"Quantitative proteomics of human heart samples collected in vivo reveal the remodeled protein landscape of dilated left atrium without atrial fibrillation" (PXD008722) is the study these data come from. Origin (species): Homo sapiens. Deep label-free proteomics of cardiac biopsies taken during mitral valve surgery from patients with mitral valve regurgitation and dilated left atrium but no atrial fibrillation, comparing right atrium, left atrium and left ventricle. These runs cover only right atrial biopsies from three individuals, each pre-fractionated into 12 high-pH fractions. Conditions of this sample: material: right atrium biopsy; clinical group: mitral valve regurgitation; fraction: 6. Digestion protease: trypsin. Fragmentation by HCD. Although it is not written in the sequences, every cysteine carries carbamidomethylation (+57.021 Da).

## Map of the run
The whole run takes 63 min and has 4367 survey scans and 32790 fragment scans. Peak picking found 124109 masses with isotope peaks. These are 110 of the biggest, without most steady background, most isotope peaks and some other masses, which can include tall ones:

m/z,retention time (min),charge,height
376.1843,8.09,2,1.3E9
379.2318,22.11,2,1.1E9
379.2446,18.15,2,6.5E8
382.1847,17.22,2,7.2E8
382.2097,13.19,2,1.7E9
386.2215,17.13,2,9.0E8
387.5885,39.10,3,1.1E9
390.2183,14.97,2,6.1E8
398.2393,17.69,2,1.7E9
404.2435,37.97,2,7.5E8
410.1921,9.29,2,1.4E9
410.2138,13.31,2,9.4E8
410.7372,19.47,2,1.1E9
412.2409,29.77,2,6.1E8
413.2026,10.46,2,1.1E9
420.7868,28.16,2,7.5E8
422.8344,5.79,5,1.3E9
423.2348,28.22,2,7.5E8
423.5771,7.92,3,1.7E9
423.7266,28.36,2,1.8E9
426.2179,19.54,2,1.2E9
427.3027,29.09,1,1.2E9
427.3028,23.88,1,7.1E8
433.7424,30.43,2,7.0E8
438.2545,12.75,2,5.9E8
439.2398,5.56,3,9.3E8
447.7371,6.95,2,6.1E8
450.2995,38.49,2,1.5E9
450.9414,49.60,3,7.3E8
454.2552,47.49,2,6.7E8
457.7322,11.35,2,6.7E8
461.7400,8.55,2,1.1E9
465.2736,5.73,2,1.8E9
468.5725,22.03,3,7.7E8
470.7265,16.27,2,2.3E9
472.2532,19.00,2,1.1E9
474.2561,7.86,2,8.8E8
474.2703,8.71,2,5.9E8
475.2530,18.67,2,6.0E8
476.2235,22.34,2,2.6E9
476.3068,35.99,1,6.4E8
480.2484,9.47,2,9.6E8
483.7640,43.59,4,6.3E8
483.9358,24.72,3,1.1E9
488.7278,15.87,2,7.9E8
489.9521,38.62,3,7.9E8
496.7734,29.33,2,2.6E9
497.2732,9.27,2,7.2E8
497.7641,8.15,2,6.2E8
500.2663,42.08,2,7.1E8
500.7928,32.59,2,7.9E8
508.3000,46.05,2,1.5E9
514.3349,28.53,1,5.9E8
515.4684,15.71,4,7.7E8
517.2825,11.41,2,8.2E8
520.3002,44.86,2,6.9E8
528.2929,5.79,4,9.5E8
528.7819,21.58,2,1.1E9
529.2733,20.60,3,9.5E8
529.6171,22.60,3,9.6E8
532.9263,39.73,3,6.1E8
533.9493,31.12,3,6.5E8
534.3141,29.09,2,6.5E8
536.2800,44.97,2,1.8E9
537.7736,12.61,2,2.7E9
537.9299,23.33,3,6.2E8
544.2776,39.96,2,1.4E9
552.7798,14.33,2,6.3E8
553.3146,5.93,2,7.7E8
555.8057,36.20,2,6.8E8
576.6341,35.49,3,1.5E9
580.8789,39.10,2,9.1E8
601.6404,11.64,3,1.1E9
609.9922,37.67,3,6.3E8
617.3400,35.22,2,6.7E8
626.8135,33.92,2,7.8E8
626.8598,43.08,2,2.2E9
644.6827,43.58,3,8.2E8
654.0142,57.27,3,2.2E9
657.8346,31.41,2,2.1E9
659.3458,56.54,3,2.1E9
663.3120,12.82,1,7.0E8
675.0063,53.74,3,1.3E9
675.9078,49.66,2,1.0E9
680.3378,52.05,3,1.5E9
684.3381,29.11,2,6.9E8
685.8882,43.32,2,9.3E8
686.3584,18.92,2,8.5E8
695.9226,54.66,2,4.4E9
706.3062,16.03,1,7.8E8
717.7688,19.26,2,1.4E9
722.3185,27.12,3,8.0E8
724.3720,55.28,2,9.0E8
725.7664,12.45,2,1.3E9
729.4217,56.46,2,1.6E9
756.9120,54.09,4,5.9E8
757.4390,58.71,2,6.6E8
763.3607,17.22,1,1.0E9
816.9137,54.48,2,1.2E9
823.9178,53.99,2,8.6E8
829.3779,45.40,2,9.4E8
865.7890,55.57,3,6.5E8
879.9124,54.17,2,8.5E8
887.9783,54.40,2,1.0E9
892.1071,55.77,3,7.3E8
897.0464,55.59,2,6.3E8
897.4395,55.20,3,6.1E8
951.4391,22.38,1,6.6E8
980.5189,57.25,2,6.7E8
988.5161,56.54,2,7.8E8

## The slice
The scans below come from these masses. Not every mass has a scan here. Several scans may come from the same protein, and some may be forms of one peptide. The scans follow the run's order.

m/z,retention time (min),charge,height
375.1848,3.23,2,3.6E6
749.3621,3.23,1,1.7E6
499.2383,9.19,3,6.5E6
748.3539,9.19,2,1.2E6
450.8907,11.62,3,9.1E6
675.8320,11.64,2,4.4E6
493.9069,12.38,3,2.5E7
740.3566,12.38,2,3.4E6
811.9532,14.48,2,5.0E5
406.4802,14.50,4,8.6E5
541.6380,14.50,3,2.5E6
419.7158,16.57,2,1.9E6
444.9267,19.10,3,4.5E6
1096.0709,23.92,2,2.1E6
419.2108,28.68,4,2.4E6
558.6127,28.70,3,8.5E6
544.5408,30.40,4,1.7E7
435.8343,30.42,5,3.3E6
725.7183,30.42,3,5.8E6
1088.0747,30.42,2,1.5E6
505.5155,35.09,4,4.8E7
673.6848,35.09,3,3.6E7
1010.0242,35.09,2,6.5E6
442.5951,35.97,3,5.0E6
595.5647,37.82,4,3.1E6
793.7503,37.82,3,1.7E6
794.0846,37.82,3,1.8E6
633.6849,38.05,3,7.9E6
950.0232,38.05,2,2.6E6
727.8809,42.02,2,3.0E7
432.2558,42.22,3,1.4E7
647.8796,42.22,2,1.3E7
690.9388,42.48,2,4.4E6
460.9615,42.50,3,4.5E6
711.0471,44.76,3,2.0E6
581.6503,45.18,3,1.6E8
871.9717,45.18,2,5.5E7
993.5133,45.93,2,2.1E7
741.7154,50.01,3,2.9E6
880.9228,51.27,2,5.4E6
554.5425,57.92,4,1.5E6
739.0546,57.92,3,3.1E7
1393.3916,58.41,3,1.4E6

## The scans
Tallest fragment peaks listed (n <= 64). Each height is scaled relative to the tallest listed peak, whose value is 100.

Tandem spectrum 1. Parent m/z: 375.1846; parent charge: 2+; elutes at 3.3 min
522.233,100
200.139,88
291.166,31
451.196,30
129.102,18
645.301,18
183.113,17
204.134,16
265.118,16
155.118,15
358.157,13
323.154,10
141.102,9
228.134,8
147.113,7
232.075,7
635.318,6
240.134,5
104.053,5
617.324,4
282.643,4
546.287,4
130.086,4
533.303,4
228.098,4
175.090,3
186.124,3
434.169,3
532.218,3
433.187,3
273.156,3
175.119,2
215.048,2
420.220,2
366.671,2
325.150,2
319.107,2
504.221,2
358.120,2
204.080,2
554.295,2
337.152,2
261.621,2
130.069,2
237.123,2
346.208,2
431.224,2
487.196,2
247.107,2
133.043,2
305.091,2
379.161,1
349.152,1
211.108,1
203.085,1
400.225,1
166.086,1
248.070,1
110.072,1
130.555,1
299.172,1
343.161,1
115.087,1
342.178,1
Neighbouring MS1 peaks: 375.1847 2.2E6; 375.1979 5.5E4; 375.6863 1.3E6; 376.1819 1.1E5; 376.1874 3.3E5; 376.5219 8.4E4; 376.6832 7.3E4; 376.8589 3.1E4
Assigned peaks: y1-H2O at 129.102, y1-NH3 at 130.086, imm C(cam) at 133.043, y1 at 147.113, y2-H2O at 186.124, a2 at 200.139, AC-CO internal at 204.080, y2 at 204.134, b2-NH3 at 211.108, b2 at 228.134, AC internal at 232.075, CS internal at 248.070, y5++ at 261.621, y3-H2O at 273.156, y3 at 291.166, b3 at 299.172, CSG internal at 305.091, ACS internal at 319.107, precursor-NH3++ at 366.671, y4-H2O at 433.187, y4-NH3 at 434.169, y4 at 451.196, y5-H2O at 504.221, y5 at 522.233, y6 at 635.318
Top candidate: NIACSGK
Chance of being right: 99%
Lower-ranked matches: nothing close

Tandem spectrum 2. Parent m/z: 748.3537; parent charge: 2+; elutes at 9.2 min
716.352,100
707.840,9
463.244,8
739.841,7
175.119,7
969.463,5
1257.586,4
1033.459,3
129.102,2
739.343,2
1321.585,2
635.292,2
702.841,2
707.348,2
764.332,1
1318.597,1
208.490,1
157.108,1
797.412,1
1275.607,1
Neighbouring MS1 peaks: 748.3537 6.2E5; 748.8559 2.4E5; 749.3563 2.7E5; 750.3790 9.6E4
Assigned peaks: y1-H2O at 157.108, y1 at 175.119, y3 at 463.244, y5 at 635.292, precursor-CH4SO++ at 716.352, precursor-H2O++ at 739.343, precursor-NH3++ at 739.841, y6 at 764.332, b7-CH4SO at 797.412, b9-CH4SO at 969.463, b9 at 1033.459, b11-CH4SO at 1257.586, b11 at 1321.585
Top candidate: RM[Oxidation]SVIEEGDCKR
Chance of being right: 90%
Lower-ranked matches: nothing close

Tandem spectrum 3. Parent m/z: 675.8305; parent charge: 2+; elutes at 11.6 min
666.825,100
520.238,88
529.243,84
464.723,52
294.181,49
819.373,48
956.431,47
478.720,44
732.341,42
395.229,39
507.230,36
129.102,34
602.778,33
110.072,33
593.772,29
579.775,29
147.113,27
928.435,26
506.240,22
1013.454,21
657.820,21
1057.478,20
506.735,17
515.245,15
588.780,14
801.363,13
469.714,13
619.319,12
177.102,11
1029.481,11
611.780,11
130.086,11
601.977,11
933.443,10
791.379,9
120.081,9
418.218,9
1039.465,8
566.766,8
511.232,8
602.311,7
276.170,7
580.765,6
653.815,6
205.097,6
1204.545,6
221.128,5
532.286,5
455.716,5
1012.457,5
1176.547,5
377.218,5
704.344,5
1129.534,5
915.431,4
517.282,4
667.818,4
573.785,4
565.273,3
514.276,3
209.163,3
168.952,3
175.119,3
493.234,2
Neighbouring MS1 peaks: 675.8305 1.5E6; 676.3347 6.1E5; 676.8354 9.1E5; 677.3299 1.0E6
Assigned peaks: imm H at 110.072, imm F at 120.081, y1-H2O at 129.102, y1-NH3 at 130.086, y1 at 147.113, a2 at 177.102, b2 at 205.097, y2-H2O at 276.170, y2 at 294.181, y3-H2O at 377.218, y3 at 395.229, b4 at 418.218, b10-H2O++ at 469.714, b10++ at 478.720, y4-H2O at 514.276, b11-H2O++ at 520.238, b11++ at 529.243, y4 at 532.286, y11-NH3++ at 565.273, y11++ at 573.785, b12-H2O++ at 593.772, b12++ at 602.778, y5 at 619.319, precursor-H2O++ at 666.825, a8 at 704.344, b8 at 732.341, a9 at 791.379, b9-H2O at 801.363, b9 at 819.373, y9-H2O at 915.431, a10 at 928.435, y9 at 933.443, b10 at 956.431, a11 at 1029.481, b11-H2O at 1039.465, b11 at 1057.478, y11-NH3 at 1129.534, a12 at 1176.547, b12 at 1204.545
Top candidate: GFGRGGAESHTFK
Chance of being right: 99%
Lower-ranked matches: nothing close

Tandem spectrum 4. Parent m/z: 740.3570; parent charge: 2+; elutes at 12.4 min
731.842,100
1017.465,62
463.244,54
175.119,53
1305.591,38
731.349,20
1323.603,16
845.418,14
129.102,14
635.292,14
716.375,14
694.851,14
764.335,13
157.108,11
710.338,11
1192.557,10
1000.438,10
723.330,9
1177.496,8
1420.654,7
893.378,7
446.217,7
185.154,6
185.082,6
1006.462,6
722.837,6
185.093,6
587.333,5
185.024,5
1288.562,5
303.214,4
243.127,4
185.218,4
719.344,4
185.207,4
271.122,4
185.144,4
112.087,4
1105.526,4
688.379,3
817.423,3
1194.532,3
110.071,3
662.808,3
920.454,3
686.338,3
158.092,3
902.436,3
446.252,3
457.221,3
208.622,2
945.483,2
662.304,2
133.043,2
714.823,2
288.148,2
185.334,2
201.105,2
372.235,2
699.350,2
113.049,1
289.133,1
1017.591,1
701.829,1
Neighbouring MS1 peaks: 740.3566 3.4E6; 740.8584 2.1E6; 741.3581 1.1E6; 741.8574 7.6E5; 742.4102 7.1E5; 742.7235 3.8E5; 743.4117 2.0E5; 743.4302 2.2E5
Relative to scan 2, the neutral mass is about 15.99 Da lighter. Recurring here: that scan's y1, y3, y5 and y6. Shifted by that mass: that scan's b9 to 1017.465, b11 to 1305.591.
Assigned peaks: imm R-NH3 at 112.087, imm C(cam) at 133.043, y1-H2O at 157.108, y1-NH3 at 158.092, y1 at 175.119, b2-NH3 at 271.122, b2 at 288.148, CK internal at 289.133, y2 at 303.214, y3-NH3 at 446.217, b4-NH3 at 457.221, y3 at 463.244, b5 at 587.333, y5 at 635.292, y11++ at 662.304, a6 at 688.379, b6-NH3 at 699.350, b6 at 716.375, precursor-H2O++ at 731.349, precursor-NH3++ at 731.842, y6 at 764.335, a7 at 817.423, b7 at 845.418, y7 at 893.378, b8 at 902.436, b9-NH3 at 1000.438, y8 at 1006.462, b9 at 1017.465, y9 at 1105.526, b10 at 1177.496, y10 at 1192.557, b11-NH3 at 1288.562, b11 at 1305.591, y11 at 1323.603
Top candidate: RMSVIEEGDCKR
Chance of being right: 99%
Lower-ranked matches: nothing close

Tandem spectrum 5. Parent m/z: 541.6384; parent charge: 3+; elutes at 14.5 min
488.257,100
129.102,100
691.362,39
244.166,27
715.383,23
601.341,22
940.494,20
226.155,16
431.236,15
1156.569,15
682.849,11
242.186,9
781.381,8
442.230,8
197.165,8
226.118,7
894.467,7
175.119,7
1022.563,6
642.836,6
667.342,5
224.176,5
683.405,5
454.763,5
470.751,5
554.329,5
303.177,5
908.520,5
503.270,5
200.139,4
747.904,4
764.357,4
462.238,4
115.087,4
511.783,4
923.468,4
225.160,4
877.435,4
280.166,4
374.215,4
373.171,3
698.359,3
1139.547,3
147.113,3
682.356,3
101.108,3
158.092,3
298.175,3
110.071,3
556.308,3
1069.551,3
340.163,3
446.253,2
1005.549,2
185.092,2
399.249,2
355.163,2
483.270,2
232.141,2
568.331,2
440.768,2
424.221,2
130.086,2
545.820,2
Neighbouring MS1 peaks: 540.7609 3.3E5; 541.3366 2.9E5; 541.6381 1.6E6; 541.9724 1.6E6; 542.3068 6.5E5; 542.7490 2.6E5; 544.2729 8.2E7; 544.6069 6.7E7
Assigned peaks: a1 at 101.108, y1-NH3 at 158.092, y1 at 175.119, b2-H2O at 224.176, b2-NH3 at 225.160, PQ internal at 226.118, PK internal at 226.155, y2 at 232.141, b2 at 242.186, y3 at 303.177, PQN internal at 340.163, EPQ internal at 355.163, y4 at 374.215, y5 at 431.236, PKSE internal at 442.230, b8-NH3++ at 446.253, b8++ at 454.763, y10-NH3++ at 462.238, y10++ at 470.751, y6 at 488.257, b9-NH3++ at 503.270, b9++ at 511.783, b10++ at 568.331, y7 at 601.341, y13++ at 642.836, PKSEPQ internal at 667.342, y14-H2O++ at 682.356, y14-NH3++ at 682.849, b6 at 683.405, y14++ at 691.362, y8-NH3 at 698.359, y8 at 715.383, y15++ at 747.904, b8 at 908.520, y10-NH3 at 923.468, y10 at 940.494, b9 at 1022.563, y12-NH3 at 1139.547, y12 at 1156.569
Top candidate: KLPKSEPQNLGGAAGR
Chance of being right: 99%
Lower-ranked matches: nothing close

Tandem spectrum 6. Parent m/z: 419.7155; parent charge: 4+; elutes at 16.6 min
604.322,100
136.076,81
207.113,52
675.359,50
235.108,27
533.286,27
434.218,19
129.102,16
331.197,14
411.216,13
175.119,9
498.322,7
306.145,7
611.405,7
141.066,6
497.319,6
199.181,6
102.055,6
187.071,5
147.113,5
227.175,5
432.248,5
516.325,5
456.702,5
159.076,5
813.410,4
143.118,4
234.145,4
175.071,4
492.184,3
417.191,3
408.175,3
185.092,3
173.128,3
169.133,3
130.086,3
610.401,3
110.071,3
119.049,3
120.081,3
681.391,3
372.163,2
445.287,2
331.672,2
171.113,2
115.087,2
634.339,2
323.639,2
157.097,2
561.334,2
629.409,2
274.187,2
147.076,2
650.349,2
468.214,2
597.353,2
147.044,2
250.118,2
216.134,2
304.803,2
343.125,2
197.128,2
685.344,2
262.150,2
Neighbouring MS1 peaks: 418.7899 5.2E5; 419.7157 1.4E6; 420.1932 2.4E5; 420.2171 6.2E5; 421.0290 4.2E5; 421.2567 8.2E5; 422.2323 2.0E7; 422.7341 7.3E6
Assigned peaks: imm E at 102.055, y1-H2O at 129.102, y1-NH3 at 130.086, y1 at 147.113, y3-H2O++ at 157.097, a2 at 159.076, b2 at 187.071, y2-H2O at 216.134, y2 at 234.145, y3 at 331.197, b4-H2O at 343.125, y4 at 432.248, y5 at 533.286, y6 at 634.339, b7 at 685.344, b9 at 813.410
Top candidate: ADSSPVKAGVETTTPSK with an M+1 precursor
Chance of being right: 90%
Lower-ranked matches: nothing close

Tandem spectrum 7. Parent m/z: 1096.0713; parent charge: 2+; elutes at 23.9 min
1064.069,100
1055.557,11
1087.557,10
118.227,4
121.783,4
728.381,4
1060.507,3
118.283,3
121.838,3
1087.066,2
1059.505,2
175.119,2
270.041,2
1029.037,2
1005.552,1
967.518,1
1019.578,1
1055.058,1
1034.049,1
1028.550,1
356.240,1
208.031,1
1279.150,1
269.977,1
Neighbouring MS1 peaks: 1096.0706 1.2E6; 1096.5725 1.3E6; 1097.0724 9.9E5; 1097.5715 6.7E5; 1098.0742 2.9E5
Assigned peaks: y1 at 175.119, a3 at 356.240, y10 at 967.518, precursor-CH4SO++ at 1064.069, precursor-H2O++ at 1087.066, precursor-NH3++ at 1087.557
Top candidate: RINM[Oxidation]AHLCVIGSHAVNGVAR
Chance of being right: 60%
Lower-ranked matches: another sequence or form, probability 40%

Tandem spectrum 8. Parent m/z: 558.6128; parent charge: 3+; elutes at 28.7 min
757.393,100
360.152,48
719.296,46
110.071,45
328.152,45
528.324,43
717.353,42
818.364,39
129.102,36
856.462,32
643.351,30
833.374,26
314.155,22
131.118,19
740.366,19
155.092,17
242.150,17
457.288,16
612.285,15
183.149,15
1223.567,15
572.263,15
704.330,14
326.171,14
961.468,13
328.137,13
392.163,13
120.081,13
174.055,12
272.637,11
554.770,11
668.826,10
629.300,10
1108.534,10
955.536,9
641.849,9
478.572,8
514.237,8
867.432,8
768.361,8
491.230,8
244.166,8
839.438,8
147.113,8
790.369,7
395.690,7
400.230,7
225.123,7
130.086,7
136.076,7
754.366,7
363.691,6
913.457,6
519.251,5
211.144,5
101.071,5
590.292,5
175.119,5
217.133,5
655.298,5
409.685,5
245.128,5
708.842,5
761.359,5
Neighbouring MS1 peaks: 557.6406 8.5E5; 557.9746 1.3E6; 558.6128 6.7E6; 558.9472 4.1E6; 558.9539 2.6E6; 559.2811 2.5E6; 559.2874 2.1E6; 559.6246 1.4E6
Assigned peaks: imm H at 110.071, imm F at 120.081, y1-H2O at 129.102, y1-NH3 at 130.086, y1 at 147.113, PF-CO internal at 217.133, y2 at 244.166, PF internal at 245.128, b2 at 328.137, b5++ at 360.152, PFM[Oxidation] internal at 392.163, b6++ at 409.685, y4 at 457.288, PFM[Oxidation]V internal at 491.230, y5 at 528.324, b4 at 572.263, y6 at 643.351, b5-CH4SO at 655.298, b5 at 719.296, y7-NH3 at 740.366, b6-CH4SO at 754.366, y7 at 757.393, a6 at 790.369, b6 at 818.364, y8-NH3 at 839.438, y8 at 856.462, y9 at 955.536
Top candidate: HW[Trp->Kynurenin]PFM[Oxidation]VVNDAGRPK
Chance of being right: 90%
Lower-ranked matches: nothing close

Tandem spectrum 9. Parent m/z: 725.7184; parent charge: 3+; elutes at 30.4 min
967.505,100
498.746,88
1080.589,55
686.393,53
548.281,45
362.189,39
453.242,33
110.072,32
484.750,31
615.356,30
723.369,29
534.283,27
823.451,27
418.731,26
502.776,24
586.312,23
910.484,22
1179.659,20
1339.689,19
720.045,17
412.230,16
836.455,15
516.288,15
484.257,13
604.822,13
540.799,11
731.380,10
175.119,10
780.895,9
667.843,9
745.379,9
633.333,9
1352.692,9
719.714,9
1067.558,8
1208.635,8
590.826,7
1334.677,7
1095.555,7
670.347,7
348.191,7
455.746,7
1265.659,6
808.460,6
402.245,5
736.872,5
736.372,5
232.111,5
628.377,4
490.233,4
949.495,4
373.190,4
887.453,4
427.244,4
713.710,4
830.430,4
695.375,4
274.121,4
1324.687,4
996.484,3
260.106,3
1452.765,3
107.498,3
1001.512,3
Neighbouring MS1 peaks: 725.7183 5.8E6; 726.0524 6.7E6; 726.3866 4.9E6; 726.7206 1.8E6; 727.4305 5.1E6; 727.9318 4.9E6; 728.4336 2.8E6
Assigned peaks: imm H at 110.072, y1 at 175.119, CV-CO internal at 232.111, CV internal at 260.106, LC internal at 274.121, b6++ at 362.189, LCV internal at 373.190, y4 at 402.245, y8++ at 412.230, b7++ at 418.731, y9++ at 455.746, y10++ at 484.257, b8-NH3++ at 490.233, b8++ at 498.746, y5 at 516.288, y11++ at 540.799, b9++ at 548.281, b5 at 586.312, b10++ at 604.822, y6 at 615.356, b11++ at 633.333, b12-H2O++ at 667.843, y13++ at 670.347, y7 at 686.393, a6 at 695.375, precursor-H2O+++ at 719.714, precursor-NH3+++ at 720.045, b6 at 723.369, b13-H2O++ at 736.372, b13-NH3++ at 736.872, b13++ at 745.379, b14++ at 780.895, a7 at 808.460, y8 at 823.451, b15++ at 830.430, b7 at 836.455, b16++ at 887.453, y9 at 910.484, y10-H2O at 949.495, y10 at 967.505, b8 at 996.484, y19-NH3++ at 1001.512, a9 at 1067.558, y11 at 1080.589, b9 at 1095.555, y12 at 1179.659, b10 at 1208.635, b11 at 1265.659, b12-H2O at 1334.677, y13 at 1339.689, b12 at 1352.692, y14 at 1452.765
Top candidate: RINMAHLCVIGSHAVNGVAR
Chance of being right: 99%
Lower-ranked matches: nothing close

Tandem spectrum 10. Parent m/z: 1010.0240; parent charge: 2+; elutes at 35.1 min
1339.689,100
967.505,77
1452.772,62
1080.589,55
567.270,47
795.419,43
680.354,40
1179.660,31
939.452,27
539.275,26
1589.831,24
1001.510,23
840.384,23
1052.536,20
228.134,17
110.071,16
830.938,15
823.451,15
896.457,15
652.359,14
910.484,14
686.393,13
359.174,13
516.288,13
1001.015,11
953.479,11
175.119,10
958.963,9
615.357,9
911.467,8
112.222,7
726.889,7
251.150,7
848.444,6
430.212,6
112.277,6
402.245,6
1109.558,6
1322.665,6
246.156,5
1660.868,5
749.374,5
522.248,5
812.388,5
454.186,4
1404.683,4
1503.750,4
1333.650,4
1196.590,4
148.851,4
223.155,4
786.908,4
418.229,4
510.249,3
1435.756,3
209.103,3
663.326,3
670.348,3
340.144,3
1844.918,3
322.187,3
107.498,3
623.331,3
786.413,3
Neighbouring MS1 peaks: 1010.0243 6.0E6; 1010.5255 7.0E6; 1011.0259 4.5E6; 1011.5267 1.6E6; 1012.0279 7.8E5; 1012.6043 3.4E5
Compared with scan 9, the neutral mass is about 156.10 Da lighter. Shared peaks include that scan's y8, y9, y10, y11, y12, y13, y13++ and y14. Shifted by that mass: that scan's b5 to 430.212 (b4 here), b6 to 567.270 (b5 here), b7 to 680.354 (b6 here), b8 to 840.384 (b7 here), b9 to 939.452 (b8 here).
Assigned peaks: imm H at 110.071, y1 at 175.119, AH internal at 209.103, HL-CO internal at 223.155, b2 at 228.134, y2 at 246.156, HL internal at 251.150, AHL internal at 322.187, MAH internal at 340.144, b3 at 359.174, y4 at 402.245, b4 at 430.212, NMAH internal at 454.186, HLCV internal at 510.249, y5 at 516.288, a5 at 539.275, b5 at 567.270, y6 at 615.357, a6 at 652.359, b6-NH3 at 663.326, y13++ at 670.348, b6 at 680.354, y7 at 686.393, y14++ at 726.889, y15-H2O++ at 786.413, y15-NH3++ at 786.908, y15++ at 795.419, a7 at 812.388, y8 at 823.451, y16++ at 830.938, b7 at 840.384, y17++ at 896.457, y9 at 910.484, b8 at 939.452, y18++ at 953.479, y10 at 967.505, precursor-H2O++ at 1001.015, precursor-NH3++ at 1001.510, b9 at 1052.536, y11 at 1080.589, b10 at 1109.558, y12 at 1179.660, b11 at 1196.590, y13-NH3 at 1322.665, b12 at 1333.650, y13 at 1339.689, b13 at 1404.683, y14-NH3 at 1435.756, y14 at 1452.772, b14 at 1503.750, y15 at 1589.831, y16 at 1660.868, b18 at 1844.918
Top candidate: INMAHLCVIGSHAVNGVAR
Chance of being right: 99%
Lower-ranked matches: nothing close

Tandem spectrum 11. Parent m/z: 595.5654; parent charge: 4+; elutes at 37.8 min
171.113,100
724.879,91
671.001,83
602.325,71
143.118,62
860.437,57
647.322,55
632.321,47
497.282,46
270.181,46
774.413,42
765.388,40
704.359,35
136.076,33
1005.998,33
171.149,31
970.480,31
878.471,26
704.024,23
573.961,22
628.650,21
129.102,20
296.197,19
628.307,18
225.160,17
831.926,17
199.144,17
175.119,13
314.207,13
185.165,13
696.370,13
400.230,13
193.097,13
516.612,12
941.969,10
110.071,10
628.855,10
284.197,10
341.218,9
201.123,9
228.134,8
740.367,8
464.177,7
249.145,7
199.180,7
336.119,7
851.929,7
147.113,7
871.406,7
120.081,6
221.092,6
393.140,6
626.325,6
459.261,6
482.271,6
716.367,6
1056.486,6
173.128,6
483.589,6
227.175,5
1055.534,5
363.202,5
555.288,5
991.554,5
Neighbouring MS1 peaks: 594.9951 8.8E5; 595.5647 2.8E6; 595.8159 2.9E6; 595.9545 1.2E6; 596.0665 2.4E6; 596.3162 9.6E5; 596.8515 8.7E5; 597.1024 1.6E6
Assigned peaks: imm F at 120.081, imm Y at 136.076, a2 at 143.118, b2 at 171.113, VV-CO internal at 171.149, y1 at 175.119, GY-CO internal at 193.097, VV internal at 199.144, GY internal at 221.092, VAG internal at 228.134, b3 at 270.181, YGD internal at 336.119, AVVA internal at 341.218, GYGD internal at 393.140, y14+++ at 483.589, y15+++ at 516.612, y17+++ at 573.961, y12++ at 632.321, y19+++ at 647.322, y20+++ at 671.001, y13++ at 696.370, y21+++ at 704.024, y21+++ iso1 at 704.359, y14-NH3++ at 716.367, y14++ at 724.879, y15++ at 774.413, y16++ at 831.926, y17-NH3++ at 851.929, y17++ at 860.437, y18++ at 941.969, y19++ at 970.480, y20++ at 1005.998, y21++ at 1055.534
Top candidate: VAVVAGYGDVGKGCAQALRGFGAR
Chance of being right: 99%
Lower-ranked matches: nothing close

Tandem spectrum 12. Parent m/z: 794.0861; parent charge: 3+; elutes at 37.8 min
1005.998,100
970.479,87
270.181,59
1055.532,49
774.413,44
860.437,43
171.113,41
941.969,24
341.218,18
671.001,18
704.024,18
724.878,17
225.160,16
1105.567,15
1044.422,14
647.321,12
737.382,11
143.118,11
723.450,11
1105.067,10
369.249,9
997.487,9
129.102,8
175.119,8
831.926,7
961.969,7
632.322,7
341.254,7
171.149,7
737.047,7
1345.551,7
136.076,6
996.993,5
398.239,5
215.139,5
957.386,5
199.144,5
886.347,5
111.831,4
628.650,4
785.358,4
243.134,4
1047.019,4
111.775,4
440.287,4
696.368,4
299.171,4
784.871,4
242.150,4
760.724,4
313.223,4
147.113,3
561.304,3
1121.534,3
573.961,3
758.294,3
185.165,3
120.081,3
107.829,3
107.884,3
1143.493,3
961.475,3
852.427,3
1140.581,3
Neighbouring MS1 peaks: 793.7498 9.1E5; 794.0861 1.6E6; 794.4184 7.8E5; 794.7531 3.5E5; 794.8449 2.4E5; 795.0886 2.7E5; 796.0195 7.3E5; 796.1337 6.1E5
Assigned peaks: imm F at 120.081, imm Y at 136.076, a2 at 143.118, b2 at 171.113, VV-CO internal at 171.149, y1 at 175.119, VV internal at 199.144, b3 at 270.181, AVVA internal at 341.218, a4 at 341.254, b4 at 369.249, b5 at 440.287, y12++ at 632.322, y13++ at 696.368, y21+++ at 704.024, y14++ at 724.878, y22+++ at 737.047, y22+++ iso1 at 737.382, y23+++ at 760.724, y15++ at 774.413, y16++ at 831.926, y17++ at 860.437, y18++ at 941.969, y19-H2O++ at 961.475, y19-NH3++ at 961.969, y19++ at 970.479, y20-H2O++ at 996.993, y20-NH3++ at 997.487, y20++ at 1005.998, y21-NH3++ at 1047.019, y21++ at 1055.532, y22++ at 1105.067, y22++ iso1 at 1105.567, y23++ at 1140.581
Top candidate: VAVVAGYGDVGKGCAQALRGFGAR with an M+1 precursor
Chance of being right: 99%
Lower-ranked matches: nothing close

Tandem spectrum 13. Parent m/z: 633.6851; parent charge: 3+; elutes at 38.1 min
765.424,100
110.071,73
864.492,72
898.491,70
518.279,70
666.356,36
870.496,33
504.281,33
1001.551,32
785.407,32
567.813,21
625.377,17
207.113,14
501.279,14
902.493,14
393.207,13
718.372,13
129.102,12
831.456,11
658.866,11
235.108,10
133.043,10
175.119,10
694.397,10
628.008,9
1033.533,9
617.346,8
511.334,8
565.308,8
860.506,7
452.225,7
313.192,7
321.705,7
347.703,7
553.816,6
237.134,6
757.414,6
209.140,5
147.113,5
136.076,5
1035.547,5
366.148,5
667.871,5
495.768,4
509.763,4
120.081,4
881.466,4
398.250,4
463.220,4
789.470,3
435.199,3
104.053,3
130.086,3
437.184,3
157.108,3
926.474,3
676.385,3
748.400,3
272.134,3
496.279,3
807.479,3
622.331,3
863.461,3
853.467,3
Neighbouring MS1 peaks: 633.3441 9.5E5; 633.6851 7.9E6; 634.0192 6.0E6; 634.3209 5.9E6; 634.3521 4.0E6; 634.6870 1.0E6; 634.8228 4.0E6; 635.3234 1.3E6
Assigned peaks: imm H at 110.071, imm C(cam) at 133.043, imm Y at 136.076, y1-H2O at 157.108, y1 at 175.119, HV-CO internal at 209.140, HV internal at 237.134, y2-NH3 at 272.134, b5++ at 313.192, b6++ at 393.207, b3 at 398.250, y3-NH3 at 435.199, y3 at 452.225, y8++ at 501.279, b8-NH3++ at 509.763, b4 at 511.334, b8++ at 518.279, y4 at 565.308, b9++ at 567.813, b10++ at 617.346, b5 at 625.377, precursor-NH3+++ at 628.008, b11-H2O++ at 658.866, y5 at 666.356, b11++ at 667.871, y6-NH3 at 748.400, a6 at 757.414, y6 at 765.424, b6 at 785.407, y14-NH3++ at 863.461, y7 at 864.492, a7 at 870.496, b7-NH3 at 881.466, b7 at 898.491, y8 at 1001.551, b8 at 1035.547
Top candidate: RQLLNCLHVVTLYNR
Chance of being right: 99%
Lower-ranked matches: nothing close

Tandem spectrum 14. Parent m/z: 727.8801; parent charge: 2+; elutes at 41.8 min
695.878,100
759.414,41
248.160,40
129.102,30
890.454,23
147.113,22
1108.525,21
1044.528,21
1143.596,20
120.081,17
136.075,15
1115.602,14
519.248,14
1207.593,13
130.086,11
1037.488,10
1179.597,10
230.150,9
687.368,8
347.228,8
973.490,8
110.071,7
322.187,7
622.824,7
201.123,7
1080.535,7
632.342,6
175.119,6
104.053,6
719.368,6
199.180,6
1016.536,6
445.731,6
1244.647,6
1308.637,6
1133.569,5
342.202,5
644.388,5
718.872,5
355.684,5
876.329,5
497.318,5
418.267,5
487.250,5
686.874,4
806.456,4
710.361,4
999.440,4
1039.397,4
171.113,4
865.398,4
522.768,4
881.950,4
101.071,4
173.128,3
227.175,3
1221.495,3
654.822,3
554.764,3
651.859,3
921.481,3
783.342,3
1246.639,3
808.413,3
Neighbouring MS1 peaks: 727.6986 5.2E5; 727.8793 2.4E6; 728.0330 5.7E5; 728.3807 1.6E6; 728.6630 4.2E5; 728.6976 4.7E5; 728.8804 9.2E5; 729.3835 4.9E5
Assigned peaks: imm M at 104.053, imm F at 120.081, y1-H2O at 129.102, y1-NH3 at 130.086, y1 at 147.113, AV internal at 171.113, VT-CO internal at 173.128, VT internal at 201.123, y2-H2O at 230.150, y2 at 248.160, y3 at 347.228, y4 at 418.267, b7++ at 445.731, b4 at 497.318, b8++ at 519.248, b9++ at 554.764, y6-CH4SO at 632.342, b5 at 644.388, b11++ at 654.822, precursor-CH4SO++ at 695.878, precursor-H2O++ at 718.872, precursor-NH3++ at 719.368, b6 at 759.414, b7 at 890.454, b8-CH4SO at 973.490, b8 at 1037.488, b9-CH4SO at 1044.528, a9 at 1080.535, b9 at 1108.525, b10-CH4SO at 1143.596, a10 at 1179.597, b10 at 1207.593, b11-CH4SO at 1244.647, b11 at 1308.637
Top candidate: RLNIFDMM[Oxidation]AVTK
Chance of being right: 99%
Lower-ranked matches: nothing close

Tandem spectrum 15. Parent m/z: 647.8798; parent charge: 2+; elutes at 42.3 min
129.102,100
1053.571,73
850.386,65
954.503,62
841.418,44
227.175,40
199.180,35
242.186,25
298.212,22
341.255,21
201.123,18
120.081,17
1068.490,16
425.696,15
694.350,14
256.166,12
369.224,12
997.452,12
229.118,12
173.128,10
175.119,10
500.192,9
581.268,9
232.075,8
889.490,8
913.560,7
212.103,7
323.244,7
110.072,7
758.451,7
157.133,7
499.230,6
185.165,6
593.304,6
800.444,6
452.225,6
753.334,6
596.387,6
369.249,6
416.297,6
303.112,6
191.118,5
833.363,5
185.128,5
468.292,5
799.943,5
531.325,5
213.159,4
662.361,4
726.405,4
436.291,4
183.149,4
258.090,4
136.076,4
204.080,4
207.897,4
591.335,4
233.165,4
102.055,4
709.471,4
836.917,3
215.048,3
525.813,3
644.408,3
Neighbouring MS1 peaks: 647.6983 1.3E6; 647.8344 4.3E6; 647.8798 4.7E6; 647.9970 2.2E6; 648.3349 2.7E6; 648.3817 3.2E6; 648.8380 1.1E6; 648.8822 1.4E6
Assigned peaks: imm E at 102.055, imm F at 120.081, imm Y at 136.076, y1 at 175.119, b2 at 242.186, b3-H2O at 323.244, b3 at 341.255, y3 at 452.225, y4 at 581.268, y9++ at 591.335, y5 at 694.350, y6 at 841.418, y7 at 954.503, y8 at 1053.571
Top candidate: LKVIFLENYR
Chance of being right: 99%
Lower-ranked matches: nothing close

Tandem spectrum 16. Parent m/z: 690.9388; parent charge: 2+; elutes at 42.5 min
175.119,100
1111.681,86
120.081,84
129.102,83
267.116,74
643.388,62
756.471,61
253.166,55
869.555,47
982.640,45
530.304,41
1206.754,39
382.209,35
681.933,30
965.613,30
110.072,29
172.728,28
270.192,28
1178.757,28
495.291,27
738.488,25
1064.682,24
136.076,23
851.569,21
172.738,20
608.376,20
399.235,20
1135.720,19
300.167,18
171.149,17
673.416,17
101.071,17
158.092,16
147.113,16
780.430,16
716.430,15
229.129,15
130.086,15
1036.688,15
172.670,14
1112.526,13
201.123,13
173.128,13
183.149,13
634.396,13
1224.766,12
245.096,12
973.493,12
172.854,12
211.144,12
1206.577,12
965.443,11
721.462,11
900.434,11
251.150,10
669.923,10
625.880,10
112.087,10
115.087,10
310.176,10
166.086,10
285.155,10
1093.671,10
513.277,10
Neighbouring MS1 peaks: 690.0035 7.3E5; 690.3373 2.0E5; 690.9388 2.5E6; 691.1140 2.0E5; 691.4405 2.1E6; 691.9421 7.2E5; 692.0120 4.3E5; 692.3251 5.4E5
Assigned peaks: imm R-NH3 at 112.087, y1-NH3 at 158.092, y1 at 175.119, y2-NH3 at 229.129, b2-NH3 at 253.166, b2 at 270.192, GGVA internal at 285.155, y3-NH3 at 300.167, b3-NH3 at 382.209, b3 at 399.235, b4-NH3 at 495.291, y6-NH3 at 513.277, y6 at 530.304, b5-NH3 at 608.376, y12-NH3++ at 625.880, y12++ at 634.396, y7 at 643.388, precursor-H2O++ at 681.933, b6-NH3 at 721.462, b6 at 738.488, y8 at 756.471, b7 at 851.569, y9 at 869.555, b9 at 965.613, y10 at 982.640, a10 at 1036.688, b10 at 1064.682, y11-H2O at 1093.671, y11 at 1111.681, b11 at 1135.720, a12 at 1178.757, b12 at 1206.754
Top candidate: LRELLIIGGVAAR
Chance of being right: 99%
Lower-ranked matches: nothing close

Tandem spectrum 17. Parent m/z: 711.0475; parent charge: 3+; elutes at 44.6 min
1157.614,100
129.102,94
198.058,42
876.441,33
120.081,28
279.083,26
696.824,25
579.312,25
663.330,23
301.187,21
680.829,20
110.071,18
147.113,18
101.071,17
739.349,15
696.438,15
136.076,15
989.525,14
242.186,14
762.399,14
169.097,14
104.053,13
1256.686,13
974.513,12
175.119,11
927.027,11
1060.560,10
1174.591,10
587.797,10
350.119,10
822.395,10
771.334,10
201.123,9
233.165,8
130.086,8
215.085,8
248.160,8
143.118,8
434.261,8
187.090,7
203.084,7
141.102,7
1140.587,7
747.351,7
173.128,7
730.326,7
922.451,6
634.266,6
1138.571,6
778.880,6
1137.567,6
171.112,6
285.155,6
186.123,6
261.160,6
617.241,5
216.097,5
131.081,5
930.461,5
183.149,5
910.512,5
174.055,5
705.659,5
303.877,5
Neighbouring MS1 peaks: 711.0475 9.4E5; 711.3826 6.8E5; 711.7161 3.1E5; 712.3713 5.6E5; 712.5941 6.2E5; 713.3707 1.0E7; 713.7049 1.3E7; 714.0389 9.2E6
Assigned peaks: imm M at 104.053, y1-H2O at 129.102, y1-NH3 at 130.086, PA-CO internal at 141.102, GI-CO internal at 143.118, y1 at 147.113, PA internal at 169.097, GI internal at 171.112, VT-CO internal at 173.128, VT internal at 201.123, b2-CH4SO at 215.085, LK internal at 242.186, y2 at 248.160, b2 at 279.083, NGI internal at 285.155, b3 at 350.119, y4 at 434.261, y11++ at 579.312, b6-NH3 at 617.241, b6 at 634.266, y6 at 663.330, b7-NH3 at 730.326, b7 at 747.351, y7 at 762.399, y8 at 876.441, b9-CH4SO at 910.512, y18++ at 927.027, b9 at 974.513, y9 at 989.525, y10 at 1060.560, y11-NH3 at 1140.587, y11 at 1157.614, y12 at 1256.686
Top candidate: MM[Oxidation]ANGILKVPAINVNDSVTK
Chance of being right: 50%
Lower-ranked matches: M[Oxidation]MANGILKVPAINVNDSVTK, probability 50%

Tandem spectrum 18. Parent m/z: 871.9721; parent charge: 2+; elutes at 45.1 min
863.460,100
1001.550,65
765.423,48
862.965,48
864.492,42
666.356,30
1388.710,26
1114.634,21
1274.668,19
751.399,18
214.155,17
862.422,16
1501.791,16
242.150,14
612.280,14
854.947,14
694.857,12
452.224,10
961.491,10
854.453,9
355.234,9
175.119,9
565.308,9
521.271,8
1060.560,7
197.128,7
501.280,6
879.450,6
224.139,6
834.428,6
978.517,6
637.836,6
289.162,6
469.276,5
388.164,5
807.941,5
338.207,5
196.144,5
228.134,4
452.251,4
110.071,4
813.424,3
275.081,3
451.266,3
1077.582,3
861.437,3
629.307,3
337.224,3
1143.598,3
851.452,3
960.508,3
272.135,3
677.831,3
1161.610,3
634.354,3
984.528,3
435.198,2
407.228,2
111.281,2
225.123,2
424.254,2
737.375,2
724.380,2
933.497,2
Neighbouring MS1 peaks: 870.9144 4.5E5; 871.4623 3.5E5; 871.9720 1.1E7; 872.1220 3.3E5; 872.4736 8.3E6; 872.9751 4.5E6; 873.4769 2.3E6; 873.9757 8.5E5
Compared with scan 13, this peptide measures about 156.10 Da lighter. The peaks in common include scan 13's y1, y3, y4, y5, y6, y7, y8 and y8++. Shifted by that mass: scan 13's b3 to 242.150 (b2 here), b4 to 355.234 (b3 here), b5 to 469.276 (b4 here), b6 to 629.307 (b5 here), b8 to 879.450 (b7 here).
Assigned peaks: imm H at 110.071, y1 at 175.119, a2 at 214.155, b2-H2O at 224.139, b2-NH3 at 225.123, LN internal at 228.134, b2 at 242.150, y2-NH3 at 272.135, NC internal at 275.081, y2 at 289.162, b3-H2O at 337.224, b3-NH3 at 338.207, b3 at 355.234, LNC internal at 388.164, y3-NH3 at 435.198, b4-H2O at 451.266, y3 at 452.224, b4-NH3 at 452.251, b4 at 469.276, y8++ at 501.280, y4 at 565.308, b5-NH3 at 612.280, b5 at 629.307, y10++ at 637.836, y5 at 666.356, y11++ at 694.857, b6-H2O at 724.380, y12++ at 751.399, y6 at 765.423, y13++ at 807.941, a7 at 851.452, b7-H2O at 861.437, b7-NH3 at 862.422, precursor-H2O++ at 862.965, precursor-NH3++ at 863.460, y7 at 864.492, b7 at 879.450, b8-H2O at 960.508, b8-NH3 at 961.491, b8 at 978.517, y8-NH3 at 984.528, y8 at 1001.550, b9-NH3 at 1060.560, b9 at 1077.582, y9 at 1114.634, b10-NH3 at 1161.610, y10 at 1274.668, y11 at 1388.710, y12 at 1501.791
Top candidate: QLLNCLHVVTLYNR
Chance of being right: 99%
Lower-ranked matches: nothing close

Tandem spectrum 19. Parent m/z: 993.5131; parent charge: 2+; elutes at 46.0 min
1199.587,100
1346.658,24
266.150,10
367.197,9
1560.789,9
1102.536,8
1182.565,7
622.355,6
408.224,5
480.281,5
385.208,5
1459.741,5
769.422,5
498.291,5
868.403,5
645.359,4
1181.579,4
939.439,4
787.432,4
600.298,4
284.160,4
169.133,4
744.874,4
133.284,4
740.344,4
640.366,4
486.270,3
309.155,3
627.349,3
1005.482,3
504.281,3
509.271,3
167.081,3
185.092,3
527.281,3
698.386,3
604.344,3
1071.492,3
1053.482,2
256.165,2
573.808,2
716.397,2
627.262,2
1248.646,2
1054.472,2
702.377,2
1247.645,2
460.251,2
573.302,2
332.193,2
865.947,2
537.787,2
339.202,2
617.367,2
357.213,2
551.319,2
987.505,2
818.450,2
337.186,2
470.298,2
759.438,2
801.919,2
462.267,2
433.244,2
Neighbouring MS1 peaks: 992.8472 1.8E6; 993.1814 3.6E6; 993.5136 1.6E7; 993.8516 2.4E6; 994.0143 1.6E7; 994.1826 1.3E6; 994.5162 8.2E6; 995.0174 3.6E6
Assigned peaks: PS-H2O internal at 167.081, PS internal at 185.092, PSV-H2O internal at 266.150, PSV internal at 284.160, b4-H2O at 309.155, y3 at 332.193, PSVT internal at 385.208, b5-H2O at 408.224, y4 at 460.251, PSVTL internal at 498.291, b6-H2O at 509.271, b6 at 527.281, y11++ at 600.298, b7-H2O at 622.355, PPSSEE internal at 627.262, b7 at 640.366, PSVTLF internal at 645.359, y6 at 702.377, a8 at 759.438, b8-H2O at 769.422, b8 at 787.432, y9 at 1005.482, y10 at 1102.536, y11-H2O at 1181.579, y11-NH3 at 1182.565, y11 at 1199.587, y12 at 1346.658, y13 at 1459.741, y14 at 1560.789
Top candidate: AAPSVTLFPPSSEELQANK
Chance of being right: 99%
Lower-ranked matches: nothing close

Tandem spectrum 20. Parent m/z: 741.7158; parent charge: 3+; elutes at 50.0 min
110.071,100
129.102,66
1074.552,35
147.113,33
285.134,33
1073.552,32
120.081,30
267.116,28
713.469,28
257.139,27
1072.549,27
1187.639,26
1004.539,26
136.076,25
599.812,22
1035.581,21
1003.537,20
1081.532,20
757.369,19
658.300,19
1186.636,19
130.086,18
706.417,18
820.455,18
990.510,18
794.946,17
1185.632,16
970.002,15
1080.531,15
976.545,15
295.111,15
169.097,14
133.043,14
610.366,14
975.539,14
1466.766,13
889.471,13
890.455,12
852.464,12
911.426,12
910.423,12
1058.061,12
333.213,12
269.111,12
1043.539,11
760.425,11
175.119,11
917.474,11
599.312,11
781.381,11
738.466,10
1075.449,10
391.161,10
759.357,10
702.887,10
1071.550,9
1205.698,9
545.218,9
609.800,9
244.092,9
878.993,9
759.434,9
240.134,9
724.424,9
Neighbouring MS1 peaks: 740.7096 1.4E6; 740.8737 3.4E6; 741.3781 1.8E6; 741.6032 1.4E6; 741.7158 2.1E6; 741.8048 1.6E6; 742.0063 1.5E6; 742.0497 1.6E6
Assigned peaks: imm H at 110.071, imm F at 120.081, y1-H2O at 129.102, y1-NH3 at 130.086, imm C(cam) at 133.043, imm Y at 136.076, y1 at 147.113, a2 at 257.139, b2 at 285.134, y3 at 333.213, b4 at 545.218, b5 at 658.300, y6 at 706.417, b6 at 757.369, b13++ at 759.357, y7 at 820.455, y17++ at 970.002, y9 at 1035.581, y18++ at 1043.539, y11 at 1205.698, y13 at 1466.766
Top candidate: HFMELVTCGLSKNPYLSVK
Chance of being right: 99%
Lower-ranked matches: nothing close

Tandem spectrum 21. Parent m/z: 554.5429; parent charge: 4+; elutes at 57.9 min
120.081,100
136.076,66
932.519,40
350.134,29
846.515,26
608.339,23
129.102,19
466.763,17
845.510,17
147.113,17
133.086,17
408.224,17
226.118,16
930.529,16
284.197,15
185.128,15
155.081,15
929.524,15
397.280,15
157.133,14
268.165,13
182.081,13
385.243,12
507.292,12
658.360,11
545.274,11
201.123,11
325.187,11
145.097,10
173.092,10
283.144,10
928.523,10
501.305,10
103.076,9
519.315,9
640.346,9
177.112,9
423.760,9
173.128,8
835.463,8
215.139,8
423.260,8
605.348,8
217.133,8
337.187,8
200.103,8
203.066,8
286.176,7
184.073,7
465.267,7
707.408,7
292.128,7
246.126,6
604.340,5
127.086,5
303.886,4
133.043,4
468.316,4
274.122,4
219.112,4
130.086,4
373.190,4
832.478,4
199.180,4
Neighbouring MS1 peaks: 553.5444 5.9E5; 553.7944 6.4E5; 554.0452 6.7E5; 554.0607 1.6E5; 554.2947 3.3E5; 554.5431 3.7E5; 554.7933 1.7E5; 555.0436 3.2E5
Assigned peaks: imm F at 120.081, y1-H2O at 129.102, y1-NH3 at 130.086, imm C(cam) at 133.043, imm Y at 136.076, a2 at 145.097, y1 at 147.113, b2-H2O at 155.081, b2 at 173.092, IS-CO internal at 173.128, IS internal at 201.123, SD internal at 203.066, TL internal at 215.139, PGA internal at 226.118, CL-CO internal at 246.126, b3-H2O at 268.165, CL internal at 274.122, b3 at 286.176, PGAV internal at 325.187, y2 at 337.187, SDF internal at 350.134, LVC internal at 373.190, b4 at 385.243, y3 at 408.224, y9++ at 466.763, y4 at 507.292, b5 at 545.274, y5 at 608.339, b6-H2O at 640.346, b6 at 658.360, y6 at 707.408, y8 at 835.463, y9 at 932.519
Top candidate: ATLVCLISDFYPGAVTVAW[Trp->Kynurenin]K
Chance of being right: 90%
Lower-ranked matches: nothing close

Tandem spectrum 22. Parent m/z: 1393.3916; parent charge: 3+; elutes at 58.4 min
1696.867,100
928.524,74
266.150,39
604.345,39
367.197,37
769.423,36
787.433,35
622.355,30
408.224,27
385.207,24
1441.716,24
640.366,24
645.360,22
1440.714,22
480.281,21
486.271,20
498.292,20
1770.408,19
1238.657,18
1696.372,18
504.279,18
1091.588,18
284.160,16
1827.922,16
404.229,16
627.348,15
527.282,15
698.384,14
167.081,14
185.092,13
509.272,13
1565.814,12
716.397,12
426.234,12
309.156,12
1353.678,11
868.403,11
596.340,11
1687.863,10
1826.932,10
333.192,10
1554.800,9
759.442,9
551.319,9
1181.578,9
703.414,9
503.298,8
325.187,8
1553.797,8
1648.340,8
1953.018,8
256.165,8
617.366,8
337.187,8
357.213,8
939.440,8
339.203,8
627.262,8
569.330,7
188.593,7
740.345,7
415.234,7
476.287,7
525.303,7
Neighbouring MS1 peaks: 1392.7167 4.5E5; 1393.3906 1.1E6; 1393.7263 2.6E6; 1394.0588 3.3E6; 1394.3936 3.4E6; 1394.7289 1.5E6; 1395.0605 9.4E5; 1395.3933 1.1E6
Against scan 19, this peptide measures about 2192.14 Da heavier. Shared peaks include that scan's b6, b7 and b8. Shifted by that mass, divided by the ion's charge: scan 19's y11++ to 1696.372 (y31++ here).
Assigned peaks: PS-H2O internal at 167.081, PS internal at 185.092, PSV-H2O internal at 266.150, PSV internal at 284.160, b4-H2O at 309.156, PGAV internal at 325.187, y2 at 333.192, PSVT internal at 385.207, y3 at 404.229, b5-H2O at 408.224, b5 at 426.234, y4-NH3 at 486.271, PSVTL internal at 498.292, y4 at 503.298, b6-H2O at 509.272, PGAVTV internal at 525.303, b6 at 527.282, y5 at 604.345, b7-H2O at 622.355, PPSSEE internal at 627.262, b7 at 640.366, PSVTLF internal at 645.360, y6 at 703.414, a8 at 759.442, b8-H2O at 769.423, b8 at 787.433, y9 at 928.524, y10 at 1091.588, y11 at 1238.657, y12 at 1353.678, y13 at 1440.714, y13 iso1 at 1441.716, y14 at 1553.797, y14 iso1 at 1554.800, y31-NH3++ at 1687.863, y31++ at 1696.372
Top candidate: AAPSVTLFPPSSEELQANKATLVCLISDFYPGAVTVAWK
Chance of being right: 90%
Lower-ranked matches: nothing close

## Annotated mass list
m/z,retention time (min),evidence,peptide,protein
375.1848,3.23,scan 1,NIACSGK,PYGB
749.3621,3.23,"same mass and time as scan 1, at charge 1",NIACSGK,PYGB
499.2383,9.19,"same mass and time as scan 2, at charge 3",RM[Oxidation]SVIEEGDCKR,PYGB
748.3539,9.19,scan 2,RM[Oxidation]SVIEEGDCKR,PYGB
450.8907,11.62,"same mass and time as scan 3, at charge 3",GFGRGGAESHTFK,CRIP1
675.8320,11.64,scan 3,GFGRGGAESHTFK,CRIP1
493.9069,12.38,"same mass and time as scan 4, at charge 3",RMSVIEEGDCKR,PYGB
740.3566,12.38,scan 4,RMSVIEEGDCKR,PYGB
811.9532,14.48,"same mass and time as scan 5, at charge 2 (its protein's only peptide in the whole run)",KLPKSEPQNLGGAAGR,RAB5B (rests on one peptide)
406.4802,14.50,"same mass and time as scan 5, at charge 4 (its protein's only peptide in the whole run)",KLPKSEPQNLGGAAGR,RAB5B (rests on one peptide)
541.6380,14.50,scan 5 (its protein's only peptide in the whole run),KLPKSEPQNLGGAAGR,RAB5B (rests on one peptide)
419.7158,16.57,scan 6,ADSSPVKAGVETTTPSK with an M+1 precursor,IGLC3 (or a close relative)
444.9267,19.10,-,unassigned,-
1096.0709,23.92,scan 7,RINM[Oxidation]AHLCVIGSHAVNGVAR (uncertain),"PYGB, if the peptide is right"
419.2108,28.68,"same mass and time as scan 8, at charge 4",HW[Trp->Kynurenin]PFM[Oxidation]VVNDAGRPK,HSPA8
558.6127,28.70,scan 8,HW[Trp->Kynurenin]PFM[Oxidation]VVNDAGRPK,HSPA8
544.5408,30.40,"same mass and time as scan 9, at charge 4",RINMAHLCVIGSHAVNGVAR,PYGB
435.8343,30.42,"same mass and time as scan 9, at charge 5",RINMAHLCVIGSHAVNGVAR,PYGB
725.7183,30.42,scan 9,RINMAHLCVIGSHAVNGVAR,PYGB
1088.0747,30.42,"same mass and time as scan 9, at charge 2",RINMAHLCVIGSHAVNGVAR,PYGB
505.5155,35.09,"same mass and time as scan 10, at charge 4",INMAHLCVIGSHAVNGVAR,PYGB
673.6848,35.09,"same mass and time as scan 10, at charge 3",INMAHLCVIGSHAVNGVAR,PYGB
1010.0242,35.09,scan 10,INMAHLCVIGSHAVNGVAR,PYGB
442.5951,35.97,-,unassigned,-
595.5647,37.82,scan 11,VAVVAGYGDVGKGCAQALRGFGAR,AHCY
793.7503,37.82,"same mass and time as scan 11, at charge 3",VAVVAGYGDVGKGCAQALRGFGAR,AHCY
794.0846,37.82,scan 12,VAVVAGYGDVGKGCAQALRGFGAR with an M+1 precursor,AHCY
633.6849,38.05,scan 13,RQLLNCLHVVTLYNR,PYGB
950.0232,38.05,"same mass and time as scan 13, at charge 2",RQLLNCLHVVTLYNR,PYGB
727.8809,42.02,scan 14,RLNIFDMM[Oxidation]AVTK,MRPS31
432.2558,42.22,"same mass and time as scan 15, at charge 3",LKVIFLENYR,PYGB (or a close relative)
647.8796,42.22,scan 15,LKVIFLENYR,PYGB (or a close relative)
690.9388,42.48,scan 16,LRELLIIGGVAAR,DDX1
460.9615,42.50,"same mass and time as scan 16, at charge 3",LRELLIIGGVAAR,DDX1
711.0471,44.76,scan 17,MM[Oxidation]ANGILKVPAINVNDSVTK (site uncertain),AHCY
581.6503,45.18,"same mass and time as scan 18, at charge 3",QLLNCLHVVTLYNR,PYGB
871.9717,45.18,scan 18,QLLNCLHVVTLYNR,PYGB
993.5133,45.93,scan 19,AAPSVTLFPPSSEELQANK,IGLC3 (or a close relative)
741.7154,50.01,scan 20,HFMELVTCGLSKNPYLSVK,MRPS31
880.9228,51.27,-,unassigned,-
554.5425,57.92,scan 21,ATLVCLISDFYPGAVTVAW[Trp->Kynurenin]K,IGLC3 (or a close relative)
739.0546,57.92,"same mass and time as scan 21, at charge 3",ATLVCLISDFYPGAVTVAW[Trp->Kynurenin]K,IGLC3 (or a close relative)
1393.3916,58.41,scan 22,AAPSVTLFPPSSEELQANKATLVCLISDFYPGAVTVAWK,IGLC3 (or a close relative)

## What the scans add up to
- Scans 1, 2, 4, 9, 10, 13, 15 and 18: 7 peptides of Glycogen phosphorylase, brain form (PYGB, P11216). These scans cover residues 428-458, 576-590, 641-650 and 805-811 of its 843 residues. 1 of the peptides could also come from a close relative. Scan 7 may belong here too.
- Scans 6, 19, 21 and 22: 4 peptides of Immunoglobulin lambda constant 3 (IGLC3, P0DOY3). These scans cover residues 5-60 of its 106 residues. Each could also come from a close relative.
- Scans 11, 12 and 17: 2 peptides of Adenosylhomocysteinase (AHCY, P23526). These scans cover residues 167-186 and 215-238 of its 432 residues.
- Scans 14 and 20: 2 peptides of Small ribosomal subunit protein mS31 (MRPS31, Q92665). These scans cover residues 255-266 and 349-367 of its 395 residues.